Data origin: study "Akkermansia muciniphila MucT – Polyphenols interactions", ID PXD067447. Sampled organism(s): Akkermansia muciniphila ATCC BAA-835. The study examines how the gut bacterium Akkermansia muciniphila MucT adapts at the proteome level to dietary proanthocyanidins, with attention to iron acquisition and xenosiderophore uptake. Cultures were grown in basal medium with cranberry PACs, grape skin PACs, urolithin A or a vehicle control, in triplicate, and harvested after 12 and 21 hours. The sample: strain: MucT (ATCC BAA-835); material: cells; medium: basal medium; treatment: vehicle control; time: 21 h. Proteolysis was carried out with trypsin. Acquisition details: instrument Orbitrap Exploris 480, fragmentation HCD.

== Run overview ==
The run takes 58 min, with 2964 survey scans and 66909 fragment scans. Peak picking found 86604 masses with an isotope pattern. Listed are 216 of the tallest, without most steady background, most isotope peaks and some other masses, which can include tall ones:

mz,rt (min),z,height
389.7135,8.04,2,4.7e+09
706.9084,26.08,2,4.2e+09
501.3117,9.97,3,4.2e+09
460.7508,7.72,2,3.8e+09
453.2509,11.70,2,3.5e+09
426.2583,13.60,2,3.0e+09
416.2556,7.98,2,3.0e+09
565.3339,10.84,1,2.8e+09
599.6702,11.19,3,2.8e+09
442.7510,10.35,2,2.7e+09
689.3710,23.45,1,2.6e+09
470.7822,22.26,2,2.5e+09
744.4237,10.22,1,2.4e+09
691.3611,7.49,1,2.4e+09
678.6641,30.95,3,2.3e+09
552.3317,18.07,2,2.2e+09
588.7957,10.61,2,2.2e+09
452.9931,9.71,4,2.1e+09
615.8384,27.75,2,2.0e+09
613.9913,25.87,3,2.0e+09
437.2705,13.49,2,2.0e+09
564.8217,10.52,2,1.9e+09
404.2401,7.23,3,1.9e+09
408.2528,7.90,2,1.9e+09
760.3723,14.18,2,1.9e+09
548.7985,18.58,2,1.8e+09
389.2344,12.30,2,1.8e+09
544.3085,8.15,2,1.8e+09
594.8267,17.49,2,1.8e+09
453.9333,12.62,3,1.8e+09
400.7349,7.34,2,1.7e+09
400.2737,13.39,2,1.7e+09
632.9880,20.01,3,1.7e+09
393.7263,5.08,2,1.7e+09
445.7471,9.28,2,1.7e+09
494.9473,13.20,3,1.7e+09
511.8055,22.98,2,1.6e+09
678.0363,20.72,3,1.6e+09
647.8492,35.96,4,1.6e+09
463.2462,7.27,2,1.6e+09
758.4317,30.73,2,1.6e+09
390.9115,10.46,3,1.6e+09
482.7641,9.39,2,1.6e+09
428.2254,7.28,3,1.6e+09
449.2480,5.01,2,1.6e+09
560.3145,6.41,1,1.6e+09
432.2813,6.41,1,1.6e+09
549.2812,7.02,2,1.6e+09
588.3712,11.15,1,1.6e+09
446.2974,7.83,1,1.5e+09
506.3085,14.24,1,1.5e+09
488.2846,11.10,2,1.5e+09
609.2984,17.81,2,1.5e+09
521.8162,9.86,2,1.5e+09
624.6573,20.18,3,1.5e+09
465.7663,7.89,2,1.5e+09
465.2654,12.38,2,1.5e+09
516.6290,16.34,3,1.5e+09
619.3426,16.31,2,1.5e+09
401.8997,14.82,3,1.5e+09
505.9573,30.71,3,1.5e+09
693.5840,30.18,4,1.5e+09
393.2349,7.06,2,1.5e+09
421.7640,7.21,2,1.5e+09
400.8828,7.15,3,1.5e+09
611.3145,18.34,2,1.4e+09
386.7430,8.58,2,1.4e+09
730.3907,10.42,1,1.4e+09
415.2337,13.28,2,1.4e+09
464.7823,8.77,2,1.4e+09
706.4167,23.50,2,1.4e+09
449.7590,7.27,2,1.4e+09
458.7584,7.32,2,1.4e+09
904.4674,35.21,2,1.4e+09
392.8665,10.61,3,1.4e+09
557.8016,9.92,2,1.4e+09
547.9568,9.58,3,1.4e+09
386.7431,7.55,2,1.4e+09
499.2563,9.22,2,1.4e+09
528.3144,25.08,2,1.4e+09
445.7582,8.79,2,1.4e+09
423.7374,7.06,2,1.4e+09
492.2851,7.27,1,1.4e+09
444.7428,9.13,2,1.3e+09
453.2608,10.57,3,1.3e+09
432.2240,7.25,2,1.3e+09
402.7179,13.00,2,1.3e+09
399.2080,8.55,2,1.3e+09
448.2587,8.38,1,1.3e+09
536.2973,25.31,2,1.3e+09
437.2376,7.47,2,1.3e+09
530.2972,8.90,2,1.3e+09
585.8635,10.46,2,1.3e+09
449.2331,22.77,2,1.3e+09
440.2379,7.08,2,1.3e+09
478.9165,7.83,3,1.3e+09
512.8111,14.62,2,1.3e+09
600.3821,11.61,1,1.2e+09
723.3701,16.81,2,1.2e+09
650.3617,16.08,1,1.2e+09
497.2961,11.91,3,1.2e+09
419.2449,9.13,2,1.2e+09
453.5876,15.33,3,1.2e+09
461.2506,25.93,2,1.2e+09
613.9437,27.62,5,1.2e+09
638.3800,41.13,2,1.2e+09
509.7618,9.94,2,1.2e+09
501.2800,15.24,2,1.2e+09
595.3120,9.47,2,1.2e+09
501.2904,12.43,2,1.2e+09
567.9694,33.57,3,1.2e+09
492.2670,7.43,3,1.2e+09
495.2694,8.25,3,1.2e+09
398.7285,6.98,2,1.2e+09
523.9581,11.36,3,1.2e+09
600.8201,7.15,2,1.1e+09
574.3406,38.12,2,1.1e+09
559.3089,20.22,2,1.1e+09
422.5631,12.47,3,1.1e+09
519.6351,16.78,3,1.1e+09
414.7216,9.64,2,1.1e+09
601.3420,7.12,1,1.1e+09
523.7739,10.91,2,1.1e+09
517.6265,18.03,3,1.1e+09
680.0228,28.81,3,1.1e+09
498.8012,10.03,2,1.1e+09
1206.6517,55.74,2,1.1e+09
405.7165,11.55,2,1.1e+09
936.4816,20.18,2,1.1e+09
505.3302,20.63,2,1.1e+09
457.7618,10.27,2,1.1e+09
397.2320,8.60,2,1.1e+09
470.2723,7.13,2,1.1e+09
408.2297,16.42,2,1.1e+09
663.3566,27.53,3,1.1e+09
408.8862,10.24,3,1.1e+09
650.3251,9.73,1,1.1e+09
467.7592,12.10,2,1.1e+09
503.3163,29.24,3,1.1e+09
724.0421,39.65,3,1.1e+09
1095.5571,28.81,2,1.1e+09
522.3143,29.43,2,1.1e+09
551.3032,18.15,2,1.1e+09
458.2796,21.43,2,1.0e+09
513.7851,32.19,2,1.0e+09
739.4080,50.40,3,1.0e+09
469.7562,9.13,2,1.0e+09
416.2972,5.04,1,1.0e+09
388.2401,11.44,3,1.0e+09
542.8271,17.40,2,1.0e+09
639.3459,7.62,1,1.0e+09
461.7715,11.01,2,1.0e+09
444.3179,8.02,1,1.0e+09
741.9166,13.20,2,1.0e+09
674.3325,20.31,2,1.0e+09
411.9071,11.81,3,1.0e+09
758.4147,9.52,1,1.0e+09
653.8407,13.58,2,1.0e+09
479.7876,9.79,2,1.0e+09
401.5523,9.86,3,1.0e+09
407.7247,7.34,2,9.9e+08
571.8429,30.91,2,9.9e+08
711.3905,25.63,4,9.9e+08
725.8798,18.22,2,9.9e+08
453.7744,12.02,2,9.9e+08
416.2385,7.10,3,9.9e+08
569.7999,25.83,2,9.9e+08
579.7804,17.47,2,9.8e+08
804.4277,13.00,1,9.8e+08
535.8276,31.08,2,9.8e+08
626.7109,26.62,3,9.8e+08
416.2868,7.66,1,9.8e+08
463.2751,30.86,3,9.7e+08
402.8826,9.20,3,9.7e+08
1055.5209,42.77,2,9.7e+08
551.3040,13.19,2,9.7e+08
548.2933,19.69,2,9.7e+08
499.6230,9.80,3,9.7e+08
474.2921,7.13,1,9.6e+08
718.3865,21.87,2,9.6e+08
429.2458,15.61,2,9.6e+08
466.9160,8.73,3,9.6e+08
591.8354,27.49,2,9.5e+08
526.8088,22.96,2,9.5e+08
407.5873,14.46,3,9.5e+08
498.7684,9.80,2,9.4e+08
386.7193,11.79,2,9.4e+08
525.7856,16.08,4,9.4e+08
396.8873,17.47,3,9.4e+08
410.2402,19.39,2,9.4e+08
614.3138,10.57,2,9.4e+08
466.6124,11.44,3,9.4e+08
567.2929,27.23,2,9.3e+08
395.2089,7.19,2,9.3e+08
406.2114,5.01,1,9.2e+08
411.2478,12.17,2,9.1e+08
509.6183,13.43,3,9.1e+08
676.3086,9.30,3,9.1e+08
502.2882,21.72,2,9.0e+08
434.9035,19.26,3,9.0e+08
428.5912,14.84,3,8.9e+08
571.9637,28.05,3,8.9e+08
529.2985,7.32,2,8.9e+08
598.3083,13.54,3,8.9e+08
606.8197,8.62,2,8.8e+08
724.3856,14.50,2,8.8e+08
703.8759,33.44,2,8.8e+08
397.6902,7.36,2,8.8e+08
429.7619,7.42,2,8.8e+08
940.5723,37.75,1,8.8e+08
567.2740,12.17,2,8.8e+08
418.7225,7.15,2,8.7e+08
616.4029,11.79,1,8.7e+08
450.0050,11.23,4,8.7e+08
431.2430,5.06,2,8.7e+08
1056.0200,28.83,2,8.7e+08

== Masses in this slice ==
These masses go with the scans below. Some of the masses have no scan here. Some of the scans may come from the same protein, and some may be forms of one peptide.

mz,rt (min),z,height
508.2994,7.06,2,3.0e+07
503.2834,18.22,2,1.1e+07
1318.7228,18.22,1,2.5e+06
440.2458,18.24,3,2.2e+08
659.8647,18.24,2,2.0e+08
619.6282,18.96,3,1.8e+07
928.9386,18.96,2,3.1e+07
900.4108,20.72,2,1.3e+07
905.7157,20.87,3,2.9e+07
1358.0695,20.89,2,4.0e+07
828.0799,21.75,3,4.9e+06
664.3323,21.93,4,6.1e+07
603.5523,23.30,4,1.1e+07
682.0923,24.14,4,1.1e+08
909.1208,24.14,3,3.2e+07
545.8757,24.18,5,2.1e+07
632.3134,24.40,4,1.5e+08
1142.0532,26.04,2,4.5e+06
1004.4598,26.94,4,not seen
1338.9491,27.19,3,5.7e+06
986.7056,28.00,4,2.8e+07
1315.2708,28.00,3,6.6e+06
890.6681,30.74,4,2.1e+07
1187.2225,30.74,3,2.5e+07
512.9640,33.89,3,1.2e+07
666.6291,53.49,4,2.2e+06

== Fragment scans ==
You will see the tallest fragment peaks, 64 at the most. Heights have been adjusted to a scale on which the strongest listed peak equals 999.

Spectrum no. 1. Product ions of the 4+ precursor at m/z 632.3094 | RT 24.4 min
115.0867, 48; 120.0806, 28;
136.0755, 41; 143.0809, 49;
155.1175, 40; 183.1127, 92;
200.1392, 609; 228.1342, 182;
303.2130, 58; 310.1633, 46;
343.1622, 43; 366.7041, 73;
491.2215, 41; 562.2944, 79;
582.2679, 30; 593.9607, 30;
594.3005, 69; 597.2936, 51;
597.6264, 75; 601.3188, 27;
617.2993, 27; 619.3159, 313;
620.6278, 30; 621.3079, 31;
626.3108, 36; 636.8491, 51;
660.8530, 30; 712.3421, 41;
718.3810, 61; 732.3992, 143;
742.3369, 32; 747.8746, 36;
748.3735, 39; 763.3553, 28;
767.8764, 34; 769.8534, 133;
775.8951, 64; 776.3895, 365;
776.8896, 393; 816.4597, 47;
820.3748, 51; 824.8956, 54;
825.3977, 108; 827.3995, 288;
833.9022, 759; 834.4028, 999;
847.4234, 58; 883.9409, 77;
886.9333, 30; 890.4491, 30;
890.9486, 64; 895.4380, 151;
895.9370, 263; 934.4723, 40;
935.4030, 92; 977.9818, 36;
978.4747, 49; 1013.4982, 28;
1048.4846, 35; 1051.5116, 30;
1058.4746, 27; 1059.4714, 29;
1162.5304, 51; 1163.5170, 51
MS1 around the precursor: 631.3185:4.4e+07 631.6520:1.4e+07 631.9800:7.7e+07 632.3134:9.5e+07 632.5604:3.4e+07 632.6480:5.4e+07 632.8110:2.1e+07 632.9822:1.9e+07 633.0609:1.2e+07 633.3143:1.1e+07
Likeliest peptide: AATEQASTICDYAQEKGEVIRDK
Probability correct: 90%
Identified fragments: 827.3995 -> y14(2+), 883.9409 -> y15(2+), 775.8951 -> y13(2+), 718.3810 -> y12(2+), 636.8491 -> y11(2+), 978.4747 -> y17(2+) M+1, 143.0809 -> b2, 115.0867 -> a2, 816.4597 -> y7, 136.0755 -> Imm-Y, 934.4723 -> y16(2+), 977.9818 -> y17(2+), 742.3369 -> b8-H2O, 1013.4982 -> y18(2+)

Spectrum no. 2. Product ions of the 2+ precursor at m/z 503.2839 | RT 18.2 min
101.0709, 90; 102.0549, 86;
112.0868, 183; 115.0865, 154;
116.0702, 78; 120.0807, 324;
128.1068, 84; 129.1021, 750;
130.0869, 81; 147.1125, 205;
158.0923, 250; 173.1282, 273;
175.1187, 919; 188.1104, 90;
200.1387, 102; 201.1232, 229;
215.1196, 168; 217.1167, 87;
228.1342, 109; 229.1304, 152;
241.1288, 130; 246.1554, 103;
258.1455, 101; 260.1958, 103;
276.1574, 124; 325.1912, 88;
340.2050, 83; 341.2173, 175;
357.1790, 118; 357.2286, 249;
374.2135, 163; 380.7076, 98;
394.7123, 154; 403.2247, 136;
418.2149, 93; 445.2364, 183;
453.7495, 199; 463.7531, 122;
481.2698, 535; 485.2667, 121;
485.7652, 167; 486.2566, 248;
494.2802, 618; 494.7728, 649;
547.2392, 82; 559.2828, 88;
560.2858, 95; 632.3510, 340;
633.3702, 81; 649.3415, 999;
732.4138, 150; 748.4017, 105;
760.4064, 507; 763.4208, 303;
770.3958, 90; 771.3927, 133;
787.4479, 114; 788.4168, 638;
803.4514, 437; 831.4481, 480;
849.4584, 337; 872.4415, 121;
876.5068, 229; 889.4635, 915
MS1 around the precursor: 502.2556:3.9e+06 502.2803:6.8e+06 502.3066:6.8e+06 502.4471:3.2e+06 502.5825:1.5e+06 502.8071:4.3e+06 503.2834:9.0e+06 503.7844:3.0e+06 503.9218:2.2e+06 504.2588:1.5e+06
Likeliest peptide: VTRFQQAR
Probability correct: 98%
Identified fragments: 649.3415 -> y5, 175.1187 -> y1, 889.4635 -> y7-NH3, 494.7728 -> precursor-NH3(2+), 788.4168 -> y6-NH3, 494.2802 -> precursor-H2O(2+), 760.4064 -> b6, 831.4481 -> b7, 803.4514 -> a7, 632.3510 -> b5, 120.0807 -> Imm-F, 173.1282 -> a2, 158.0923 -> y1-NH3, 357.2286 -> b3, 201.1232 -> b2, 453.7495 -> y7(2+), 112.0868 -> Imm-R-NH3, 445.2364 -> y7-NH3(2+), 374.2135 -> y3, 394.7123 -> y6-NH3(2+), 229.1304 -> y2-NH3, 732.4138 -> a6, 403.2247 -> y6(2+), 246.1554 -> y2, 380.7076 -> b6(2+), 101.0709 -> Imm-Q

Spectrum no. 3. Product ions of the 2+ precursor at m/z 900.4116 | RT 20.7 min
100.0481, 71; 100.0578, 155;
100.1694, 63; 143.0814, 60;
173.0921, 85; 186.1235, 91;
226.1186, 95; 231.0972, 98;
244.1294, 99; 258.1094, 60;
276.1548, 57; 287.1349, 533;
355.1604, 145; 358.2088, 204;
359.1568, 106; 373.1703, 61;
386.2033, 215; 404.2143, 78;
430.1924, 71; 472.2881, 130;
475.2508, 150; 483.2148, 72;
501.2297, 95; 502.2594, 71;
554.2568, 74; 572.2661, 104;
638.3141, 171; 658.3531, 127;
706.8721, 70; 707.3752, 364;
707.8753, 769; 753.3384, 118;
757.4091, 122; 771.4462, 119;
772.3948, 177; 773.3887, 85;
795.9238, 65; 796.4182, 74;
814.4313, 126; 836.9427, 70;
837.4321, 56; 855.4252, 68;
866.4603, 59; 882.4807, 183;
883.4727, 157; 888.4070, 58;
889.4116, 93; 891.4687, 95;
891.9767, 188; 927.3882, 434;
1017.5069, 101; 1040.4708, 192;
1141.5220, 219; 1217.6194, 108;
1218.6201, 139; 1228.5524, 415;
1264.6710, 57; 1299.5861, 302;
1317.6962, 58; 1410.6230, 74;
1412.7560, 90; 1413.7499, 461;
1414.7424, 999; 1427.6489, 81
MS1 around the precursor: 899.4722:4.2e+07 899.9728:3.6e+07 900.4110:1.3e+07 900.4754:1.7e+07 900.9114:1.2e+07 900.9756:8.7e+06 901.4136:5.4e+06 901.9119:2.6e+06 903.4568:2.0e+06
Likeliest peptide: AATEQASTIC[Propionamide]DYAQEK
Probability correct: 90%
Identified fragments: 287.1349 -> int QAS, 927.3882 -> y7, 1228.5524 -> y10, 1299.5861 -> y11, 1141.5220 -> y9, 386.2033 -> y3-H2O, 1040.4708 -> y8, 638.3141 -> y5, 475.2508 -> y4, 355.1604 -> b4-H2O, 753.3384 -> y6, 359.1568 -> int TEQ, 572.2661 -> b6, 244.1294 -> b3, 501.2297 -> b5, 226.1186 -> b3-H2O, 1427.6489 -> y12, 404.2143 -> y3, 554.2568 -> b6-H2O, 1410.6230 -> y12-NH3, 483.2148 -> b5-H2O, 430.1924 -> int ATEQ, 855.4252 -> b9-H2O, 373.1703 -> b4, 143.0814 -> b2, 276.1548 -> y2

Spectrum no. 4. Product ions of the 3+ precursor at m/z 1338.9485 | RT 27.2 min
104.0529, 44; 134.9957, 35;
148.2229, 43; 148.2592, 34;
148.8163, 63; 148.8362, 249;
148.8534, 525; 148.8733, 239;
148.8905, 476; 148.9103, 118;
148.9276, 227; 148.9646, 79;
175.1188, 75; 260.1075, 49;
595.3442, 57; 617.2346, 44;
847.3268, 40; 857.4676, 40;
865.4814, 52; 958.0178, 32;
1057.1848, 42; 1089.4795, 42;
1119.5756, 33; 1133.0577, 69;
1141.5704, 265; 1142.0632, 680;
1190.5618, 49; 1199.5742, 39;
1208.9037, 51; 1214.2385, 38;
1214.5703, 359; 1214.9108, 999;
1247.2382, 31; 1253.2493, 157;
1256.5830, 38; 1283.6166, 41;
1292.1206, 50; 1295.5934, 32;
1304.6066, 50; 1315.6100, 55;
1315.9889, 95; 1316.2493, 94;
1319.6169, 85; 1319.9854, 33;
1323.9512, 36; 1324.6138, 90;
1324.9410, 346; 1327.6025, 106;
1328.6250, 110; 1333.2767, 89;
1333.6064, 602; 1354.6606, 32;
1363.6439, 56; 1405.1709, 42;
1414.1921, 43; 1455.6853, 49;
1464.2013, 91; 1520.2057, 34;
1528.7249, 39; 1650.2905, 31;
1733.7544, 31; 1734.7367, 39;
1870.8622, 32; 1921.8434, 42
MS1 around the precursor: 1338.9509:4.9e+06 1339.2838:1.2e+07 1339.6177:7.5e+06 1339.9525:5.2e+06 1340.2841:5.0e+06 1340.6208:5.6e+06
Likeliest peptide: MQDNQTELETTAAANDTSC[Propionamide]SCPSARELAVTRFQQAR
Probability correct: 35%
Identified fragments: 1142.0632 -> y20(2+) M+1, 1141.5704 -> y20(2+), 1333.2767 -> precursor-NH3(3+), 175.1188 -> y1, 1133.0577 -> y20-NH3(2+), 595.3442 -> y10(2+), 865.4814 -> y15(2+), 1190.5618 -> y21-NH3(2+), 260.1075 -> b2, 104.0529 -> Imm-M, 617.2346 -> b5, 1921.8434 -> b18, 847.3268 -> b7, 1214.2385 -> y33(3+), 1733.7544 -> b16

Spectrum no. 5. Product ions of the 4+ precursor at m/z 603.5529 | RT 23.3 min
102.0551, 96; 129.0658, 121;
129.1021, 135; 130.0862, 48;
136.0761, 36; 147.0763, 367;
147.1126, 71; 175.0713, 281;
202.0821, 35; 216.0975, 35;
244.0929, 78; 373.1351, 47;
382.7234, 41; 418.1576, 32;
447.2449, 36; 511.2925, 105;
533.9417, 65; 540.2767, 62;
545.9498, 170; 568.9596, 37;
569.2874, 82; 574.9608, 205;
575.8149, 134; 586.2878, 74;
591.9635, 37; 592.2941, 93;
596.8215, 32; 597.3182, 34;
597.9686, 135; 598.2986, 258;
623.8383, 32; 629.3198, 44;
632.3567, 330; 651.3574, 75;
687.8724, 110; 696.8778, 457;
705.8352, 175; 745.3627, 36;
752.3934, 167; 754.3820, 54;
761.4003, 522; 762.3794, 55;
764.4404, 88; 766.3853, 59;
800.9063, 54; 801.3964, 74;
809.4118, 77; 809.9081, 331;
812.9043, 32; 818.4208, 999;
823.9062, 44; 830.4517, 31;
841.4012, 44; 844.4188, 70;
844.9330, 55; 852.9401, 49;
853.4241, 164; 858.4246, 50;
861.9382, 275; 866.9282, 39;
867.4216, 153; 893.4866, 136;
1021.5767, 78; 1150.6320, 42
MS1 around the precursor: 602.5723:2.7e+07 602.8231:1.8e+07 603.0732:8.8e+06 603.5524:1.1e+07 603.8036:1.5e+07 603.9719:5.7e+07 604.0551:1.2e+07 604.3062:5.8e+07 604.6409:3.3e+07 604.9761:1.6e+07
Likeliest peptide: KAATEQASTICDYAQEKGEVIR
Probability correct: 60%
Identified fragments: 705.8352 -> y12(2+), 102.0551 -> Imm-E, 762.3794 -> y13(2+), 629.3198 -> b6, 136.0761 -> Imm-Y, 597.3182 -> y10(2+) M+1, 596.8215 -> y10(2+), 812.9043 -> y14(2+)
Probably mixed in: SSNEELEKELNRYAK, 3+, precursor 603.97. Ions: 147.1126 -> y1, 175.0713 -> b2, 418.1576 -> b4, 651.3574 -> y5, 764.4404 -> y6, 893.4866 -> y7, 1021.5767 -> y8

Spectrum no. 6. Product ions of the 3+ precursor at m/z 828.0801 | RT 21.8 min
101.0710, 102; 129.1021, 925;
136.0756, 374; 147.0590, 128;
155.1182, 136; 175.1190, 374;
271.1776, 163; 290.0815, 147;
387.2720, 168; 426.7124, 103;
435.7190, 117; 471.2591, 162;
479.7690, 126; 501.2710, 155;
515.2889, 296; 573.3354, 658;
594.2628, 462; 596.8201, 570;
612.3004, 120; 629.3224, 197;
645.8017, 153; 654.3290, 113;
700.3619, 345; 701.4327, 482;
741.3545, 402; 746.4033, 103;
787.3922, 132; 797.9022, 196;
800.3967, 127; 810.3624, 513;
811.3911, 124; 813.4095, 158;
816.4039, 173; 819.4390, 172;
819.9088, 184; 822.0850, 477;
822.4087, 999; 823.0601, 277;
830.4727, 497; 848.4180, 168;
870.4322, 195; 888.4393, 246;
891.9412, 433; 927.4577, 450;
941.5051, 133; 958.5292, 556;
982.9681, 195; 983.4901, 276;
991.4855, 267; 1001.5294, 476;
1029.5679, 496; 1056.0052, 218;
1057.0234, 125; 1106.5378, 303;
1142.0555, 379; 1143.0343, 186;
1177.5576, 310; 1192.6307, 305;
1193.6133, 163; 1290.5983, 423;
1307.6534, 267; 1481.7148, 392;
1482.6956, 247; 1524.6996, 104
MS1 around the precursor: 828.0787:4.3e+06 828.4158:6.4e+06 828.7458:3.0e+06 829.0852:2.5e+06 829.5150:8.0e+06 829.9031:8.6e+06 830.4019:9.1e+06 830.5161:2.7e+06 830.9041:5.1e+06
Likeliest peptide: KAATEQASTIC[Propionamide]DYAQEKGEVIR
Probability correct: 90%
Identified fragments: 822.4087 -> precursor-NH3(3+), 573.3354 -> y5, 596.8201 -> y10(2+), 958.5292 -> y8, 830.4727 -> y7, 1029.5679 -> y9, 701.4327 -> y6, 822.0850 -> precursor-H2O(3+), 1001.5294 -> b10, 927.4577 -> y16(2+), 891.9412 -> y15(2+), 1290.5983 -> b12, 741.3545 -> y12(2+), 1481.7148 -> y12, 1142.0555 -> y20(2+), 136.0756 -> Imm-Y, 175.1190 -> y1, 700.3619 -> b7, 1177.5576 -> y21(2+), 1192.6307 -> y10, 1106.5378 -> y19(2+), 515.2889 -> y9(2+), 991.4855 -> y17(2+), 1307.6534 -> y11, 888.4393 -> b9, 1056.0052 -> y18(2+), 629.3224 -> b6, 797.9022 -> y13(2+), 982.9681 -> y17-NH3(2+), 870.4322 -> b9-H2O, 848.4180 -> y14(2+), 387.2720 -> y3, 271.1776 -> b3, 471.2591 -> y8-NH3(2+), 501.2710 -> b5, 645.8017 -> b12(2+), 290.0815 -> int C[Propionamide]D, 941.5051 -> y8-NH3, 787.3922 -> b8, 479.7690 -> y8(2+), 612.3004 -> b6-NH3, 435.7190 -> b9-H2O(2+), 654.3290 -> y11(2+), 1524.6996 -> b14, 101.0710 -> Imm-Q

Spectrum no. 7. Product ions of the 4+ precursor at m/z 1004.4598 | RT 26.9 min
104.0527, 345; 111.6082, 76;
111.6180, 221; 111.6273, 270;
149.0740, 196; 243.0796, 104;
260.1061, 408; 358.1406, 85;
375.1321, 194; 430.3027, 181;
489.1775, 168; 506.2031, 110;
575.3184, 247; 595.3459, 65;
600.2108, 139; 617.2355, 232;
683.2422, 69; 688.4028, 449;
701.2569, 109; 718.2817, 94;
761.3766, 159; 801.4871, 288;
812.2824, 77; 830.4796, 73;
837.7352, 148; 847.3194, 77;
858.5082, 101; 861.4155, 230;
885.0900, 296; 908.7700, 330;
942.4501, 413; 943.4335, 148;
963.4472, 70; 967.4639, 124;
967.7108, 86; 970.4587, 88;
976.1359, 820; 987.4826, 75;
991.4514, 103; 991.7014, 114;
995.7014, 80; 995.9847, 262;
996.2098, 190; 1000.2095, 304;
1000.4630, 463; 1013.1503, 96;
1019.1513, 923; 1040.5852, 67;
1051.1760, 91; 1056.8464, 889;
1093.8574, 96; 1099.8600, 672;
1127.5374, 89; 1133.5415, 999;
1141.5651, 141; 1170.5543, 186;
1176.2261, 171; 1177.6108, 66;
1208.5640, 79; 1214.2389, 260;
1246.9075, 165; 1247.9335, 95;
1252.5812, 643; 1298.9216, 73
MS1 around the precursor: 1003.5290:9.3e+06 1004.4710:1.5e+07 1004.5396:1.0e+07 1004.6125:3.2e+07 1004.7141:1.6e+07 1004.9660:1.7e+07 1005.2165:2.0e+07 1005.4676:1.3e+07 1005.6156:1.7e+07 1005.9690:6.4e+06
Likeliest peptide: MQDNQTELETTAAANDTSC[Propionamide]SCPSARELAVTRFQQAR
Probability correct: 30%
Identified fragments: 1133.5415 -> y31(3+), 1019.1513 -> y28(3+), 1056.8464 -> y29(3+), 976.1359 -> y27(3+), 1099.8600 -> y30(3+), 1252.5812 -> y34(3+), 1000.4630 -> precursor-NH3(4+) M+1, 942.4501 -> y26(3+), 260.1061 -> b2, 104.0527 -> Imm-M, 908.7700 -> y25(3+), 1000.2095 -> precursor-NH3(4+), 885.0900 -> y24(3+), 1214.2389 -> y33(3+), 617.2355 -> b5, 861.4155 -> y23(3+), 375.1321 -> b3, 1176.2261 -> y32(3+), 489.1775 -> b4, 761.3766 -> y20(3+), 837.7352 -> y22(3+), 1141.5651 -> y20(2+), 600.2108 -> b5-NH3, 701.2569 -> b6-NH3, 243.0796 -> b2-NH3, 718.2817 -> b6, 847.3194 -> b7, 595.3459 -> y10(2+)

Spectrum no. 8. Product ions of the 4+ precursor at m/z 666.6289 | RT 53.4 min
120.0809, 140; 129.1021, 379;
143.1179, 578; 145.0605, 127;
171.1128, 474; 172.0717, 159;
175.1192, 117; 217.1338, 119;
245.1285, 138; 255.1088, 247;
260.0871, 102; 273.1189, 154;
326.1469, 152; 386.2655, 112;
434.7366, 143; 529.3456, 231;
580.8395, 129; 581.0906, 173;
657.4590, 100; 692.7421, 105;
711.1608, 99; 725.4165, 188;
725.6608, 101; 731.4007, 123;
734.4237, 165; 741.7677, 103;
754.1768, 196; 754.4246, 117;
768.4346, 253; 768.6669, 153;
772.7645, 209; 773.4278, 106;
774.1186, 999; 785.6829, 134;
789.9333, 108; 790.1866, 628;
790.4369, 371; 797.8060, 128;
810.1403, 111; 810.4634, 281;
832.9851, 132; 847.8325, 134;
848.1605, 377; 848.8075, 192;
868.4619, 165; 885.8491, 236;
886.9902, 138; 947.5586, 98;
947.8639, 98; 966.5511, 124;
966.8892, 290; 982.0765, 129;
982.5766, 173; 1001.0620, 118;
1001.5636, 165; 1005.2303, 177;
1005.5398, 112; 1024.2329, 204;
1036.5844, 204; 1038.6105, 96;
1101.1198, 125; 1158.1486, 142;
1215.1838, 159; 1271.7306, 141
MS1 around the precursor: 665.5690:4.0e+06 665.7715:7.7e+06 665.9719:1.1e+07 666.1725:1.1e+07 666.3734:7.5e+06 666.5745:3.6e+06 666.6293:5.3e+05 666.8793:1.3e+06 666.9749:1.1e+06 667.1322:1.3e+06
Likeliest peptide: GNTAPFLAQVKTLIDLLHEVKAER
Probability correct: 90%
Identified fragments: 774.1186 -> y20(3+), 255.1088 -> b3-H2O, 982.5766 -> y17(2+) M+1, 868.4619 -> y7, 172.0717 -> b2, 273.1189 -> b3, 326.1469 -> b4-H2O, 434.7366 -> y7(2+), 120.0809 -> Imm-F, 245.1285 -> a3, 832.9851 -> y14(2+), 982.0765 -> y17(2+), 797.8060 -> y21(3+), 731.4007 -> y6, 175.1192 -> y1, 692.7421 -> y18(3+), 741.7677 -> y19(3+), 1038.6105 -> y18(2+)

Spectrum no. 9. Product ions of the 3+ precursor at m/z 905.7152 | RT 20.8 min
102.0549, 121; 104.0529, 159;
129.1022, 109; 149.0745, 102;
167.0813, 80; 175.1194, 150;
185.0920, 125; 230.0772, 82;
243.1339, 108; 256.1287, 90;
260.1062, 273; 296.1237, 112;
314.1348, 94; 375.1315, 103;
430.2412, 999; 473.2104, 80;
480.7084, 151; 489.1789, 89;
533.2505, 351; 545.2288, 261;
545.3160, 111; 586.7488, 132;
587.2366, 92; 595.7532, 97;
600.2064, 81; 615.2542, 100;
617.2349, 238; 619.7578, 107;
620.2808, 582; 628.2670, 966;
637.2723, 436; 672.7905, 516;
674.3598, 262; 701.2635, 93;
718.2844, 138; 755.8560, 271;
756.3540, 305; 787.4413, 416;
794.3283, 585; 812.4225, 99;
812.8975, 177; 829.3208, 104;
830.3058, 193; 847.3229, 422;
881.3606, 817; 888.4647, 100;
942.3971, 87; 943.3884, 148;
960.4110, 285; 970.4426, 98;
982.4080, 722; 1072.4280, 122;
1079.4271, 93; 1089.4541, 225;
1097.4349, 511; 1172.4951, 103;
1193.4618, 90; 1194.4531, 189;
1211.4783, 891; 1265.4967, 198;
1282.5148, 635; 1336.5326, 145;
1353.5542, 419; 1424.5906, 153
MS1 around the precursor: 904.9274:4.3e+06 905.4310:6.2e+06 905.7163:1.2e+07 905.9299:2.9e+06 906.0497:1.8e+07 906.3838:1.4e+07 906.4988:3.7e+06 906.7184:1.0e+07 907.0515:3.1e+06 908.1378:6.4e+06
Likeliest peptide: MQDNQTELETTAAANDTSC[Propionamide]SCPSAR
Probability correct: 90%
Identified fragments: 430.2412 -> y4, 1211.4783 -> y11, 881.3606 -> y8, 982.4080 -> y9, 1282.5148 -> y12, 794.3283 -> y7, 620.2808 -> y6, 1097.4349 -> y10, 847.3229 -> b7, 1353.5542 -> y13, 533.2505 -> y5, 960.4110 -> b8, 260.1062 -> b2, 617.2349 -> b5, 1089.4541 -> b9, 1265.4967 -> y12-NH3, 830.3058 -> b7-NH3, 1194.4531 -> y11-NH3, 104.0529 -> Imm-M, 1424.5906 -> y14, 175.1194 -> y1, 943.3884 -> b8-NH3, 1336.5326 -> y13-NH3, 718.2844 -> b6, 185.0920 -> int PS, 1072.4280 -> b9-NH3, 102.0549 -> Imm-E, 243.1339 -> int EL, 829.3208 -> b7-H2O, 375.1315 -> b3, 1172.4951 -> b10-H2O, 1079.4271 -> y10-H2O, 256.1287 -> int PSA, 1193.4618 -> y11-H2O, 489.1789 -> b4, 942.3971 -> b8-H2O, 230.0772 -> int DN, 600.2064 -> b5-NH3, 167.0813 -> int PS-H2O

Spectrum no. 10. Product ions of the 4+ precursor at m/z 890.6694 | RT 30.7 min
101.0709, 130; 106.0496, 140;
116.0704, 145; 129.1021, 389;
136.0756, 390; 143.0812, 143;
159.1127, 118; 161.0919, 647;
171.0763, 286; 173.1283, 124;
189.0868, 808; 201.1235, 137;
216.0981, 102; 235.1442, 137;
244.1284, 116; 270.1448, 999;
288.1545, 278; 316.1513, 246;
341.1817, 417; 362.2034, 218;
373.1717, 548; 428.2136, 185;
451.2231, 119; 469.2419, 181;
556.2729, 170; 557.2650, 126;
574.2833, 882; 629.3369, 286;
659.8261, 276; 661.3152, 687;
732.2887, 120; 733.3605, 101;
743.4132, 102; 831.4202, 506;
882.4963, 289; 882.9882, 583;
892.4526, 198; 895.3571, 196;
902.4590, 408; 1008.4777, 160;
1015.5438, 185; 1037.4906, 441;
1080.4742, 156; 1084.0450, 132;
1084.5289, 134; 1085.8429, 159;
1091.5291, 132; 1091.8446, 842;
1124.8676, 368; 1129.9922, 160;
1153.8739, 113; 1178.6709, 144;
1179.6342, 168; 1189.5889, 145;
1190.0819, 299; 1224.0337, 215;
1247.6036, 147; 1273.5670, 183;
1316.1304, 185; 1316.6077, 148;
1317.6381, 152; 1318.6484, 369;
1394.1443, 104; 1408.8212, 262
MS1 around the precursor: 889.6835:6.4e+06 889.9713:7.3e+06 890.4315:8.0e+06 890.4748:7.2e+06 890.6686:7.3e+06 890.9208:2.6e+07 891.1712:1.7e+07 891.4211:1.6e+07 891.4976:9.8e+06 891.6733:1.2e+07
Likeliest peptide: TSVYSTQYHDPDTGYIMDKQDVLAGLSPDKQS
Probability correct: 90%
Identified fragments: 270.1448 -> b3-H2O, 574.2833 -> y5, 189.0868 -> b2, 661.3152 -> y6, 161.0919 -> a2, 831.4202 -> y8, 341.1817 -> int PDK, 902.4590 -> y9, 136.0756 -> Imm-Y, 1190.0819 -> y22(2+) M+1, 171.0763 -> b2-H2O, 288.1545 -> b3, 362.2034 -> y3, 428.2136 -> int SPDK, 1015.5438 -> y10, 469.2419 -> int PDKQ, 556.2729 -> y5-H2O, 1189.5889 -> y22(2+), 106.0496 -> y1, 201.1235 -> int LS, 101.0709 -> Imm-Q, 173.1283 -> int LS-CO, 451.2231 -> b4, 244.1284 -> int DK, 216.0981 -> y2-H2O

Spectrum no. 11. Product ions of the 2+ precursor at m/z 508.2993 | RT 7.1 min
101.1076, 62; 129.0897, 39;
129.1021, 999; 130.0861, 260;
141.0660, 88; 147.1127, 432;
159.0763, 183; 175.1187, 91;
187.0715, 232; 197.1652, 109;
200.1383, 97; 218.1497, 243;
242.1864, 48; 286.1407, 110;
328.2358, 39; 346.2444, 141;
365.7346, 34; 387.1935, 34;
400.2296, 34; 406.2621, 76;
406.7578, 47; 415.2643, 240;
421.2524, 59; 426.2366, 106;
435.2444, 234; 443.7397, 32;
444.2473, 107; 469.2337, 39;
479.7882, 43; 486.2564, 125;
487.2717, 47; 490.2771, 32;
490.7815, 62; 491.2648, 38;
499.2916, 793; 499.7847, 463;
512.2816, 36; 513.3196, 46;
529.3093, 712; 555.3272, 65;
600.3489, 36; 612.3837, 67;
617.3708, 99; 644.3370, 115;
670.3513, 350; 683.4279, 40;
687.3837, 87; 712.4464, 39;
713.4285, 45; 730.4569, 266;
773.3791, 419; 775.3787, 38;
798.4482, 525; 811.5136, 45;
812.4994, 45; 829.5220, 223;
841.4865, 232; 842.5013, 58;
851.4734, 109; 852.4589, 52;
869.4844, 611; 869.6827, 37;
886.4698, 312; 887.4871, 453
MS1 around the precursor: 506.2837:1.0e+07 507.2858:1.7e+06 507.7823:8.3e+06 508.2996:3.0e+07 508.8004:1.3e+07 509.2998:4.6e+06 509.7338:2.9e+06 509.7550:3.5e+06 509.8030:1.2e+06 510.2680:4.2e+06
Likeliest peptide: GEVIRDKAK
Probability correct: 99%
Identified fragments: 129.1021 -> y1-H2O, 499.2916 -> precursor-H2O(2+), 869.4844 -> b8, 798.4482 -> b7, 499.7847 -> precursor-NH3(2+), 147.1127 -> y1, 670.3513 -> b6, 730.4569 -> y6, 130.0861 -> y1-NH3, 218.1497 -> y2, 415.2643 -> y7(2+), 435.2444 -> b8(2+), 187.0715 -> b2, 841.4865 -> a8, 829.5220 -> y7, 159.0763 -> a2, 346.2444 -> y3, 286.1407 -> b3, 851.4734 -> b8-H2O, 444.2473 -> y4-NH3, 426.2366 -> b8-H2O(2+), 617.3708 -> y5, 200.1383 -> y2-H2O, 406.2621 -> y7-H2O(2+), 555.3272 -> b5, 101.1076 -> Imm-K, 852.4589 -> b8-NH3, 406.7578 -> y7-NH3(2+), 713.4285 -> y6-NH3, 811.5136 -> y7-H2O, 812.4994 -> y7-NH3, 479.7882 -> y8(2+), 328.2358 -> y3-H2O, 712.4464 -> y6-H2O, 600.3489 -> y5-NH3, 400.2296 -> int RDK, 365.7346 -> y6(2+)
Probably mixed in: KIEDPKER, 2+, precursor 507.78. Ions: 175.1187 -> y1, 242.1864 -> b2, 486.2564 -> b4, 529.3093 -> y4, 644.3370 -> y5, 773.3791 -> y6

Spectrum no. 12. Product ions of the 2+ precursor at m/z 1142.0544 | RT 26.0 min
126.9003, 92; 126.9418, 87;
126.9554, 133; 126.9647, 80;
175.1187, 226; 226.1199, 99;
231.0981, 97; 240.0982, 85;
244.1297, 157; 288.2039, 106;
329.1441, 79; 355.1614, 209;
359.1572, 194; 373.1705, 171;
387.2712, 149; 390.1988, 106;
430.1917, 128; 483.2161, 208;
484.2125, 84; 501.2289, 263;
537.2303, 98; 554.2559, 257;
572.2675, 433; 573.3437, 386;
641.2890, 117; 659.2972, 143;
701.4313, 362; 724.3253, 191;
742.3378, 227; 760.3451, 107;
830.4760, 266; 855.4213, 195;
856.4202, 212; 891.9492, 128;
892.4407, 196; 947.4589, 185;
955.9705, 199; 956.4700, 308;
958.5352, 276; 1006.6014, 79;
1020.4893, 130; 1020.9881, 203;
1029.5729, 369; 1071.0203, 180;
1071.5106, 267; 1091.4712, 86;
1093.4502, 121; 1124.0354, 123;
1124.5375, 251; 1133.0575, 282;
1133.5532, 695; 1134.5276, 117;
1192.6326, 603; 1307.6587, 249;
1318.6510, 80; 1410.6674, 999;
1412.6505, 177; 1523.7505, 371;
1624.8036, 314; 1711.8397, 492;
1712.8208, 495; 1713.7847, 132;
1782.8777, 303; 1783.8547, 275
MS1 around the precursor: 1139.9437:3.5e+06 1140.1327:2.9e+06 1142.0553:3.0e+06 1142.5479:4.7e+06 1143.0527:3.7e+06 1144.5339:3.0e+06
Compared with scan 1, this peptide measures about 243.11 Da lighter. Moved by the same mass, divided by the ion's charge: that scan's y7 to 573.3437 (y5 here), y17(2+) to 856.4202 (y15(2+) here), y18(2+) to 891.9492 (y16(2+) here).
Likeliest peptide: AATEQASTICDYAQEKGEVIR
Probability correct: 99%
Identified fragments: 1410.6674 -> y12, 1133.5532 -> precursor-NH3(2+), 1192.6326 -> y10, 1711.8397 -> y15, 572.2675 -> b6, 573.3437 -> y5, 1523.7505 -> y13, 1029.5729 -> y9, 701.4313 -> y6, 1624.8036 -> y14, 956.4700 -> y17(2+) M+1, 1782.8777 -> y16, 1133.0575 -> precursor-H2O(2+), 958.5352 -> y8, 830.4760 -> y7, 501.2289 -> b5, 554.2559 -> b6-H2O, 1307.6587 -> y11, 742.3378 -> b8-H2O, 175.1187 -> y1, 856.4202 -> y15(2+), 355.1614 -> b4-H2O, 483.2161 -> b5-H2O, 1020.9881 -> y18(2+) M+1, 955.9705 -> y17(2+), 855.4213 -> b9-H2O, 359.1572 -> int TEQ, 947.4589 -> y17-NH3(2+), 1071.0203 -> y19(2+), 373.1705 -> b4, 244.1297 -> b3, 387.2712 -> y3, 659.2972 -> b7, 1020.4893 -> y18(2+), 430.1917 -> int ATEQ, 891.9492 -> y16(2+), 641.2890 -> b7-H2O, 760.3451 -> b8, 288.2039 -> y2, 226.1199 -> b3-H2O, 231.0981 -> int TE, 1091.4712 -> b11, 484.2125 -> b5-NH3, 329.1441 -> int EQA

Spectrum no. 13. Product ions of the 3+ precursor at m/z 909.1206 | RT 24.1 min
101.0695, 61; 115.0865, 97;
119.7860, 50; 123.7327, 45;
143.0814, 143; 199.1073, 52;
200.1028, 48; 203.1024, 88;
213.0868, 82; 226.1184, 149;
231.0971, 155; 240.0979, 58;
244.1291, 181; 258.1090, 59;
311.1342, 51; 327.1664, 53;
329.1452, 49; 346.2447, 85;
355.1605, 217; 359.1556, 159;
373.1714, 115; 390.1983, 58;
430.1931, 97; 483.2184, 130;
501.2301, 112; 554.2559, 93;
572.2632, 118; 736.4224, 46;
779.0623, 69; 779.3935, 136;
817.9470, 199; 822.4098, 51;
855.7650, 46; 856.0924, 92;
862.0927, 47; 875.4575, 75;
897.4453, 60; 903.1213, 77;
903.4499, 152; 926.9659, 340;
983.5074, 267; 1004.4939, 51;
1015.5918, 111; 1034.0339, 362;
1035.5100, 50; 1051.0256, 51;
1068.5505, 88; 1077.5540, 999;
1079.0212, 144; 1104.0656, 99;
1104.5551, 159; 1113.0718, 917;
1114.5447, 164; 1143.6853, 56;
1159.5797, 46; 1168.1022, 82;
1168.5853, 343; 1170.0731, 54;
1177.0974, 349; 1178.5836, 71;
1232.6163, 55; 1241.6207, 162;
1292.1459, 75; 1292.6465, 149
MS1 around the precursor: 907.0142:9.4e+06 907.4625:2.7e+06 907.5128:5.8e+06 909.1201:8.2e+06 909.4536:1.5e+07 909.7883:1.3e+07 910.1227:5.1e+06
Relative to scan 1, the neutral mass is about 199.13 Da heavier. Shared peaks include scan 1's b2. Moved by the same mass, divided by the ion's charge: that scan's y7 to 1015.5918 (y9 here), y11(2+) to 736.4224 (y13(2+) here), y12(2+) to 817.9470 (y14(2+) here), y13(2+) to 875.4575 (y15(2+) here), y14(2+) to 926.9659 (y16(2+) here).
Likeliest peptide: AATEQASTICDYAQEKGEVIRDKAK
Probability correct: 99%
Identified fragments: 1077.5540 -> y19(2+), 1113.0718 -> y20(2+), 1034.0339 -> y18(2+), 1177.0974 -> y21(2+), 1168.5853 -> y21-NH3(2+), 926.9659 -> y16(2+), 983.5074 -> y17(2+), 355.1605 -> b4-H2O, 817.9470 -> y14(2+), 244.1291 -> b3, 1241.6207 -> y22(2+), 1104.5551 -> y20-NH3(2+), 359.1556 -> int TEQ, 231.0971 -> int TE, 903.4499 -> precursor-NH3(3+), 1292.6465 -> y23(2+) M+1, 226.1184 -> b3-H2O, 143.0814 -> b2, 483.2184 -> b5-H2O, 572.2632 -> b6, 373.1714 -> b4, 501.2301 -> b5, 1015.5918 -> y9, 1104.0656 -> y20-H2O(2+), 430.1931 -> int ATEQ, 115.0865 -> a2, 554.2559 -> b6-H2O, 203.1024 -> int TE-CO, 1068.5505 -> y19-H2O(2+), 346.2447 -> y3, 213.0868 -> int TE-H2O, 1168.1022 -> y21-H2O(2+), 903.1213 -> precursor-H2O(3+), 875.4575 -> y15(2+), 1292.1459 -> y23(2+), 101.0695 -> Imm-Q, 258.1090 -> int EQ, 240.0979 -> int EQ-H2O, 1143.6853 -> y10, 1232.6163 -> y22-H2O(2+), 311.1342 -> int EQA-H2O, 329.1452 -> int EQA, 200.1028 -> int QA, 736.4224 -> y13(2+)

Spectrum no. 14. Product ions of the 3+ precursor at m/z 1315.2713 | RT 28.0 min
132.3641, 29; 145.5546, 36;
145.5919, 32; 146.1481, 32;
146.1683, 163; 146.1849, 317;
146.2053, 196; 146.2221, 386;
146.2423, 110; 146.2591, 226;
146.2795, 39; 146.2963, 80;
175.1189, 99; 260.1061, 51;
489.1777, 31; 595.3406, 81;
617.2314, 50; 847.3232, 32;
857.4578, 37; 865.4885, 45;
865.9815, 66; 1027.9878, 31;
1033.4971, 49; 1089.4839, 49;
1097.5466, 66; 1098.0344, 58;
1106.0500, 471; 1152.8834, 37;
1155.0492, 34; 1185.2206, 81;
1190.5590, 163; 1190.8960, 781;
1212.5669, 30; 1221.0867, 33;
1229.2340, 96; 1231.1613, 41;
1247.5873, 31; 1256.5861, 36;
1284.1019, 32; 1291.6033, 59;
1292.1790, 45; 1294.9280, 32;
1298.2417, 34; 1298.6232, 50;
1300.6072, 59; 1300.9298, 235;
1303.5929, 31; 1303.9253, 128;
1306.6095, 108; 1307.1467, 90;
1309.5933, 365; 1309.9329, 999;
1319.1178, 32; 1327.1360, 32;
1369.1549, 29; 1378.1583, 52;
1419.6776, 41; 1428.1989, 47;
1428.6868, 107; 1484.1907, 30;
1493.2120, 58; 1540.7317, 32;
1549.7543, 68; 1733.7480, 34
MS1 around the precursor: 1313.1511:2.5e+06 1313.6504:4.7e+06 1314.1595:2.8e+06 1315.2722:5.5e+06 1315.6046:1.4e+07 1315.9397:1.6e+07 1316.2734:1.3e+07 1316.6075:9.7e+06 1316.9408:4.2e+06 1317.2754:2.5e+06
Against scan 9, the neutral mass is about 1228.67 Da heavier. The peaks in common include scan 9's b2, b4, b5, b7 and y1.
Likeliest peptide: MQDNQTELETTAAANDTSCSCPSARELAVTRFQQAR
Probability correct: 90%
Identified fragments: 1309.9329 -> precursor-NH3(3+) M+1, 1106.0500 -> y20(2+), 1309.5933 -> precursor-NH3(3+), 1190.5590 -> y33(3+), 175.1189 -> y1, 595.3406 -> y10(2+), 1097.5466 -> y20-NH3(2+), 1291.6033 -> y24(2+), 260.1061 -> b2, 617.2314 -> b5, 1428.1989 -> y27(2+), 865.4885 -> y15(2+), 1419.6776 -> y27-NH3(2+), 1155.0492 -> y21-NH3(2+), 1733.7480 -> b16, 847.3232 -> b7, 1327.1360 -> y25(2+), 1540.7317 -> y29-NH3(2+), 489.1777 -> b4, 1247.5873 -> y23-NH3(2+), 1484.1907 -> y28-NH3(2+), 1369.1549 -> y26-NH3(2+)

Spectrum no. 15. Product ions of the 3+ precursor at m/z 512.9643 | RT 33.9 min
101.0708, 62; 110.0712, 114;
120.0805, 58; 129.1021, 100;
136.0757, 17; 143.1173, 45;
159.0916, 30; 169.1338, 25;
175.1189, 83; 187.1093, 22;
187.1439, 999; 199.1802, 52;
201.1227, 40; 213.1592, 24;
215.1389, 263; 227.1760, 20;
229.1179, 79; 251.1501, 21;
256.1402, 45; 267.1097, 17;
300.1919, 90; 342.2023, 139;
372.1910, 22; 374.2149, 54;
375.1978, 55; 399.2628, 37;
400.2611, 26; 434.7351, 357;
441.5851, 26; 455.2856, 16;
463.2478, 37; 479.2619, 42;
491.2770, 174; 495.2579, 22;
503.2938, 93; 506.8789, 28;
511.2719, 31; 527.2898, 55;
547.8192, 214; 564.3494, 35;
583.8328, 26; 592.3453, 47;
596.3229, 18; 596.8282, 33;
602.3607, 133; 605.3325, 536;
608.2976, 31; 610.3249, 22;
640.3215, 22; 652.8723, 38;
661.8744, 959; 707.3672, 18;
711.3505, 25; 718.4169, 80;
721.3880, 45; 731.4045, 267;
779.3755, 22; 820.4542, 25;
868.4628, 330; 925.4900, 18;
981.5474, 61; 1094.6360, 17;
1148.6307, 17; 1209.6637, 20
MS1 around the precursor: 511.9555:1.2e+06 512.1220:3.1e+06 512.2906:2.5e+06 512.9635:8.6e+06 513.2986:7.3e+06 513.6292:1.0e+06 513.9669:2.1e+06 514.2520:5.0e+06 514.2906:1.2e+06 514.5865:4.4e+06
Against scan 8, the neutral mass is about 1126.62 Da lighter. Recurring here: that scan's y1, y6, y7 and y7(2+).
Likeliest peptide: TLIDLLHEVKAER
Probability correct: 99%
Identified fragments: 187.1439 -> a2, 661.8744 -> y11(2+), 605.3325 -> y10(2+), 434.7351 -> y7(2+), 868.4628 -> y7, 731.4045 -> y6, 215.1389 -> b2, 547.8192 -> y9(2+), 491.2770 -> y8(2+), 342.2023 -> int LID, 602.3607 -> y5, 110.0712 -> Imm-H, 503.2938 -> y4, 175.1189 -> y1, 718.4169 -> y12(2+), 229.1179 -> int ID, 981.5474 -> y8, 375.1978 -> y3, 199.1802 -> int LI-CO, 479.2619 -> int DLLH, 201.1227 -> int ID-CO, 652.8723 -> y11-H2O(2+), 441.5851 -> y11(3+), 251.1501 -> int LH, 1209.6637 -> y10, 227.1760 -> int LI, 596.3229 -> y10-H2O(2+), 267.1097 -> int HE, 1094.6360 -> y9, 455.2856 -> int LIDL

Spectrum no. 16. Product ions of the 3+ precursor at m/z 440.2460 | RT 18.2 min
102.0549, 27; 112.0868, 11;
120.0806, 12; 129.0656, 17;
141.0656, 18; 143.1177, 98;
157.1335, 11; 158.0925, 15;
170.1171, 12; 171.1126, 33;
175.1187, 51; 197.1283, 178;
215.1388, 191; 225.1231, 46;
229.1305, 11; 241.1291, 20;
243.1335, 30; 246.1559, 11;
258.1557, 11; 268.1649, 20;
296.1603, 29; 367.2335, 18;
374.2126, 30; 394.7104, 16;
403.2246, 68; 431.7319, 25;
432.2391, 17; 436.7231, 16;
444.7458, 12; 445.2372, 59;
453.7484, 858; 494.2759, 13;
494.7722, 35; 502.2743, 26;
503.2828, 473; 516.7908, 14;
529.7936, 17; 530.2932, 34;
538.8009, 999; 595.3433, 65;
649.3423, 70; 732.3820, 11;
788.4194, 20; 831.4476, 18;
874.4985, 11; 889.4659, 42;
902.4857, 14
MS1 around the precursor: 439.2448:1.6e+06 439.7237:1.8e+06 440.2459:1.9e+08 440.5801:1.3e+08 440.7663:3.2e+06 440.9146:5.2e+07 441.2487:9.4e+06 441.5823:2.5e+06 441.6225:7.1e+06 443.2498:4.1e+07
Compared with scan 2, the neutral mass is about 313.16 Da heavier. The two peak together, so the shorter may have broken off the longer in the ion source. Shared peaks include that scan's y1, y2, y3, y5, y6(2+) and y7(2+).
Likeliest peptide: ELAVTRFQQAR
Probability correct: 99%
Identified fragments: 538.8009 -> y9(2+), 453.7484 -> y7(2+), 503.2828 -> y8(2+), 215.1388 -> a2, 143.1177 -> int AV-CO, 649.3423 -> y5, 403.2246 -> y6(2+), 595.3433 -> y10(2+), 445.2372 -> y7-NH3(2+), 175.1187 -> y1, 225.1231 -> b2-H2O, 889.4659 -> y7-NH3, 494.7722 -> y8-NH3(2+), 530.2932 -> y9-NH3(2+), 171.1126 -> int AV, 374.2126 -> y3, 243.1335 -> b2, 296.1603 -> b3-H2O, 102.0549 -> a1, 502.2743 -> y4, 788.4194 -> y6-NH3, 529.7936 -> y9-H2O(2+), 394.7104 -> y6-NH3(2+), 158.0925 -> y1-NH3, 494.2759 -> y8-H2O(2+), 120.0806 -> Imm-F, 444.7458 -> y7-H2O(2+), 112.0868 -> Imm-R-NH3, 229.1305 -> y2-NH3, 246.1559 -> y2, 258.1557 -> int TR

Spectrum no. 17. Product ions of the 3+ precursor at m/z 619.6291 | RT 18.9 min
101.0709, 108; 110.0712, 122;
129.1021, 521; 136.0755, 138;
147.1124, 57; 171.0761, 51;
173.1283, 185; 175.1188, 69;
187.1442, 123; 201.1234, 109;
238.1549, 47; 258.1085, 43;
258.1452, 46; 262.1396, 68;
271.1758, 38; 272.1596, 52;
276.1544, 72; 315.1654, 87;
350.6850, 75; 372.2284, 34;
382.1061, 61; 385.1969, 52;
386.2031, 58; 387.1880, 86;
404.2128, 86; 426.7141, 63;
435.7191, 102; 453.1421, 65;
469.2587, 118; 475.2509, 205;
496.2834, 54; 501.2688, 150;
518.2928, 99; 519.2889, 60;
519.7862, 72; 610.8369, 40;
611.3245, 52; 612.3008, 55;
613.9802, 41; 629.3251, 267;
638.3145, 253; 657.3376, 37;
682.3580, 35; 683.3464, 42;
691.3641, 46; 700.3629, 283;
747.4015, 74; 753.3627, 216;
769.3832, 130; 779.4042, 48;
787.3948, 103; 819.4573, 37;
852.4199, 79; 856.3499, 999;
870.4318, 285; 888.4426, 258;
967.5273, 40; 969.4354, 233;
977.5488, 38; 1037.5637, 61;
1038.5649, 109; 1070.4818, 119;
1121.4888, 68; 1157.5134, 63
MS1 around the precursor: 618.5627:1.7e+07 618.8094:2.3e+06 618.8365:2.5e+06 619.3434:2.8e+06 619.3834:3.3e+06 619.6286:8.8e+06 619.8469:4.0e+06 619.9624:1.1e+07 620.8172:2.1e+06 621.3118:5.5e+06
Against scan 3, the neutral mass is about 57.06 Da heavier. The peaks in common include that scan's y2, y3, y4 and y5. Moved by the same mass: that scan's b6 to 629.3251.
Likeliest peptide: KAATEQASTICDYAQEK
Probability correct: 99%
Identified fragments: 856.3499 -> y7, 129.1021 -> y1-H2O, 870.4318 -> b9-H2O, 700.3629 -> b7, 629.3251 -> b6, 888.4426 -> b9, 638.3145 -> y5, 969.4354 -> y8, 475.2509 -> y4, 501.2688 -> b5, 136.0755 -> Imm-Y, 769.3832 -> b8-H2O, 1070.4818 -> y9, 101.0709 -> Imm-Q, 787.3948 -> b8, 435.7191 -> b9-H2O(2+), 315.1654 -> b6(2+), 404.2128 -> y3, 387.1880 -> y3-NH3, 350.6850 -> b7(2+), 276.1544 -> y2, 453.1421 -> int CDYA, 1157.5134 -> y10, 382.1061 -> int CDY, 386.2031 -> y3-H2O, 147.1124 -> y1, 612.3008 -> b6-NH3, 385.1969 -> b8-H2O(2+), 258.1452 -> y2-H2O, 258.1085 -> int EQ, 271.1758 -> b3, 682.3580 -> b7-H2O, 372.2284 -> b4
Probably mixed in: TVAFKASSALKD, 2+, precursor 619.34. Ions: 201.1234 -> b2, 262.1396 -> y2, 272.1596 -> b3, 691.3641 -> y7, 819.4573 -> y8, 1037.5637 -> y10

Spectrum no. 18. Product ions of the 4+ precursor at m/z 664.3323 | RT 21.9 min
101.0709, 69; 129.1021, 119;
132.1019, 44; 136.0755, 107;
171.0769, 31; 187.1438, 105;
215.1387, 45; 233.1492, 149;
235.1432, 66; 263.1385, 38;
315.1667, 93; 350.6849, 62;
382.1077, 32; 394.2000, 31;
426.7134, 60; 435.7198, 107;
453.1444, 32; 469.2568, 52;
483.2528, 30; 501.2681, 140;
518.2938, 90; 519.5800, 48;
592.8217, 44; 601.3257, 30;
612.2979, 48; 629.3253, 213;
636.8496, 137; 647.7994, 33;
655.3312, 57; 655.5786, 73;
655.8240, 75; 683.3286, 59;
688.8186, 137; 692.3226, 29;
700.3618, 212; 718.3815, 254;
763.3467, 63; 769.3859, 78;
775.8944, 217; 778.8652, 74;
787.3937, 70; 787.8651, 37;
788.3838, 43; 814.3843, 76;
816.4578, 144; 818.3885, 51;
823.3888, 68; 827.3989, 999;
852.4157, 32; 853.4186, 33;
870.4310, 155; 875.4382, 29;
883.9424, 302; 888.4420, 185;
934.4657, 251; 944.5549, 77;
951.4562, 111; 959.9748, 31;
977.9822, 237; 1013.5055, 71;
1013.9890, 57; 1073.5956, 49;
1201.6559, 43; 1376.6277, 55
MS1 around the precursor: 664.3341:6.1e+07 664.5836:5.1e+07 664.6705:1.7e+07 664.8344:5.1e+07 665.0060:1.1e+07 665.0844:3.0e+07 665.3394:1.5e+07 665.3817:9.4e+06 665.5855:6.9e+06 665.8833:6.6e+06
Against scan 1, the neutral mass is about 128.09 Da heavier. Shared peaks include scan 1's y11(2+), y12(2+), y13(2+), y14(2+), y15(2+), y16(2+), y17(2+) and y18(2+).
Likeliest peptide: KAATEQASTICDYAQEKGEVIRDK
Probability correct: 99%
Identified fragments: 827.3989 -> y14(2+), 883.9424 -> y15(2+), 718.3815 -> y12(2+), 934.4657 -> y16(2+), 977.9822 -> y17(2+), 775.8944 -> y13(2+), 629.3253 -> b6, 700.3618 -> b7, 888.4420 -> b9, 870.4310 -> b9-H2O, 816.4578 -> y7, 501.2681 -> b5, 636.8496 -> y11(2+), 129.1021 -> y1-H2O, 136.0755 -> Imm-Y, 435.7198 -> b9-H2O(2+), 187.1438 -> int TI-CO, 315.1667 -> b6(2+), 769.3859 -> b8-H2O, 944.5549 -> y8, 1013.5055 -> y18(2+), 787.3937 -> b8, 101.0709 -> Imm-Q, 350.6849 -> b7(2+), 818.3885 -> y14-H2O(2+), 1073.5956 -> y9, 612.2979 -> b6-NH3, 215.1387 -> int TI, 592.8217 -> y10-NH3(2+), 1201.6559 -> y10, 453.1444 -> int CDYA, 382.1077 -> int CDY, 394.2000 -> b8(2+), 601.3257 -> y10(2+), 483.2528 -> b5-H2O

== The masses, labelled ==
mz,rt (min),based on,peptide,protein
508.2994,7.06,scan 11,GEVIRDKAK,DUF883 domain-containing protein (B2ULW2)
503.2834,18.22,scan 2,VTRFQQAR,DUF883 domain-containing protein (B2ULW2)
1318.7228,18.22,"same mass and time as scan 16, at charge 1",ELAVTRFQQAR,DUF883 domain-containing protein (B2ULW2)
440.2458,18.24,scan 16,ELAVTRFQQAR,DUF883 domain-containing protein (B2ULW2)
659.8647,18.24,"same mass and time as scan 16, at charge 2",ELAVTRFQQAR,DUF883 domain-containing protein (B2ULW2)
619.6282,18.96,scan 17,KAATEQASTICDYAQEK,DUF883 domain-containing protein (B2ULW2)
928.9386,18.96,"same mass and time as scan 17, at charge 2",KAATEQASTICDYAQEK,DUF883 domain-containing protein (B2ULW2)
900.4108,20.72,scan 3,AATEQASTIC[Propionamide]DYAQEK,DUF883 domain-containing protein (B2ULW2)
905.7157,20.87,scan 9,MQDNQTELETTAAANDTSC[Propionamide]SCPSAR,DUF883 domain-containing protein (B2ULW2)
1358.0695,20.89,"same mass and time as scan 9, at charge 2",MQDNQTELETTAAANDTSC[Propionamide]SCPSAR,DUF883 domain-containing protein (B2ULW2)
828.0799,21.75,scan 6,KAATEQASTIC[Propionamide]DYAQEKGEVIR,DUF883 domain-containing protein (B2ULW2)
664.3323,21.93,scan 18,KAATEQASTICDYAQEKGEVIRDK,DUF883 domain-containing protein (B2ULW2)
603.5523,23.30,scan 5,KAATEQASTICDYAQEKGEVIR (uncertain),"DUF883 domain-containing protein (B2ULW2), if the peptide is right"
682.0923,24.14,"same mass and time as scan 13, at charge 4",AATEQASTICDYAQEKGEVIRDKAK,DUF883 domain-containing protein (B2ULW2)
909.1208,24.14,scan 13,AATEQASTICDYAQEKGEVIRDKAK,DUF883 domain-containing protein (B2ULW2)
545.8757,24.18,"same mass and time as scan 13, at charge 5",AATEQASTICDYAQEKGEVIRDKAK,DUF883 domain-containing protein (B2ULW2)
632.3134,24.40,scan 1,AATEQASTICDYAQEKGEVIRDK,DUF883 domain-containing protein (B2ULW2)
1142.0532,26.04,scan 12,AATEQASTICDYAQEKGEVIR,DUF883 domain-containing protein (B2ULW2)
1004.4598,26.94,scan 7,MQDNQTELETTAAANDTSC[Propionamide]SCPSARELAVTRFQQAR (only a guess),"DUF883 domain-containing protein (B2ULW2), if the peptide is right"
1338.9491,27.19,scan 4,MQDNQTELETTAAANDTSC[Propionamide]SCPSARELAVTRFQQAR (only a guess),"DUF883 domain-containing protein (B2ULW2), if the peptide is right"
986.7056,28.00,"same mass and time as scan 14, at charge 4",MQDNQTELETTAAANDTSCSCPSARELAVTRFQQAR,DUF883 domain-containing protein (B2ULW2)
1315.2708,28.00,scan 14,MQDNQTELETTAAANDTSCSCPSARELAVTRFQQAR,DUF883 domain-containing protein (B2ULW2)
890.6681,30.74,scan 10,TSVYSTQYHDPDTGYIMDKQDVLAGLSPDKQS,Uncharacterized protein (B2UP04)
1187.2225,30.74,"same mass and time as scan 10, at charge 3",TSVYSTQYHDPDTGYIMDKQDVLAGLSPDKQS,Uncharacterized protein (B2UP04)
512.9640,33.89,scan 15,TLIDLLHEVKAER,Uncharacterized protein (B2UP04)
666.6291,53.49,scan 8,GNTAPFLAQVKTLIDLLHEVKAER,Uncharacterized protein (B2UP04)

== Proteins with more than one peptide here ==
- Scans 1, 2, 3, 6, 9, 11, 12, 13, 14, 16, 17 and 18: 12 peptides of DUF883 domain-containing protein (Amuc_0162, B2ULW2). These scans cover residues 1-36 and 48-73 of its 108 residues. Scans 4, 5 and 7 may belong here too.
- Scans 8, 10 and 15: 3 peptides of Uncharacterized protein (Amuc_0536, B2UP04). These scans cover residues 59-82 and 228-259 of its 259 residues.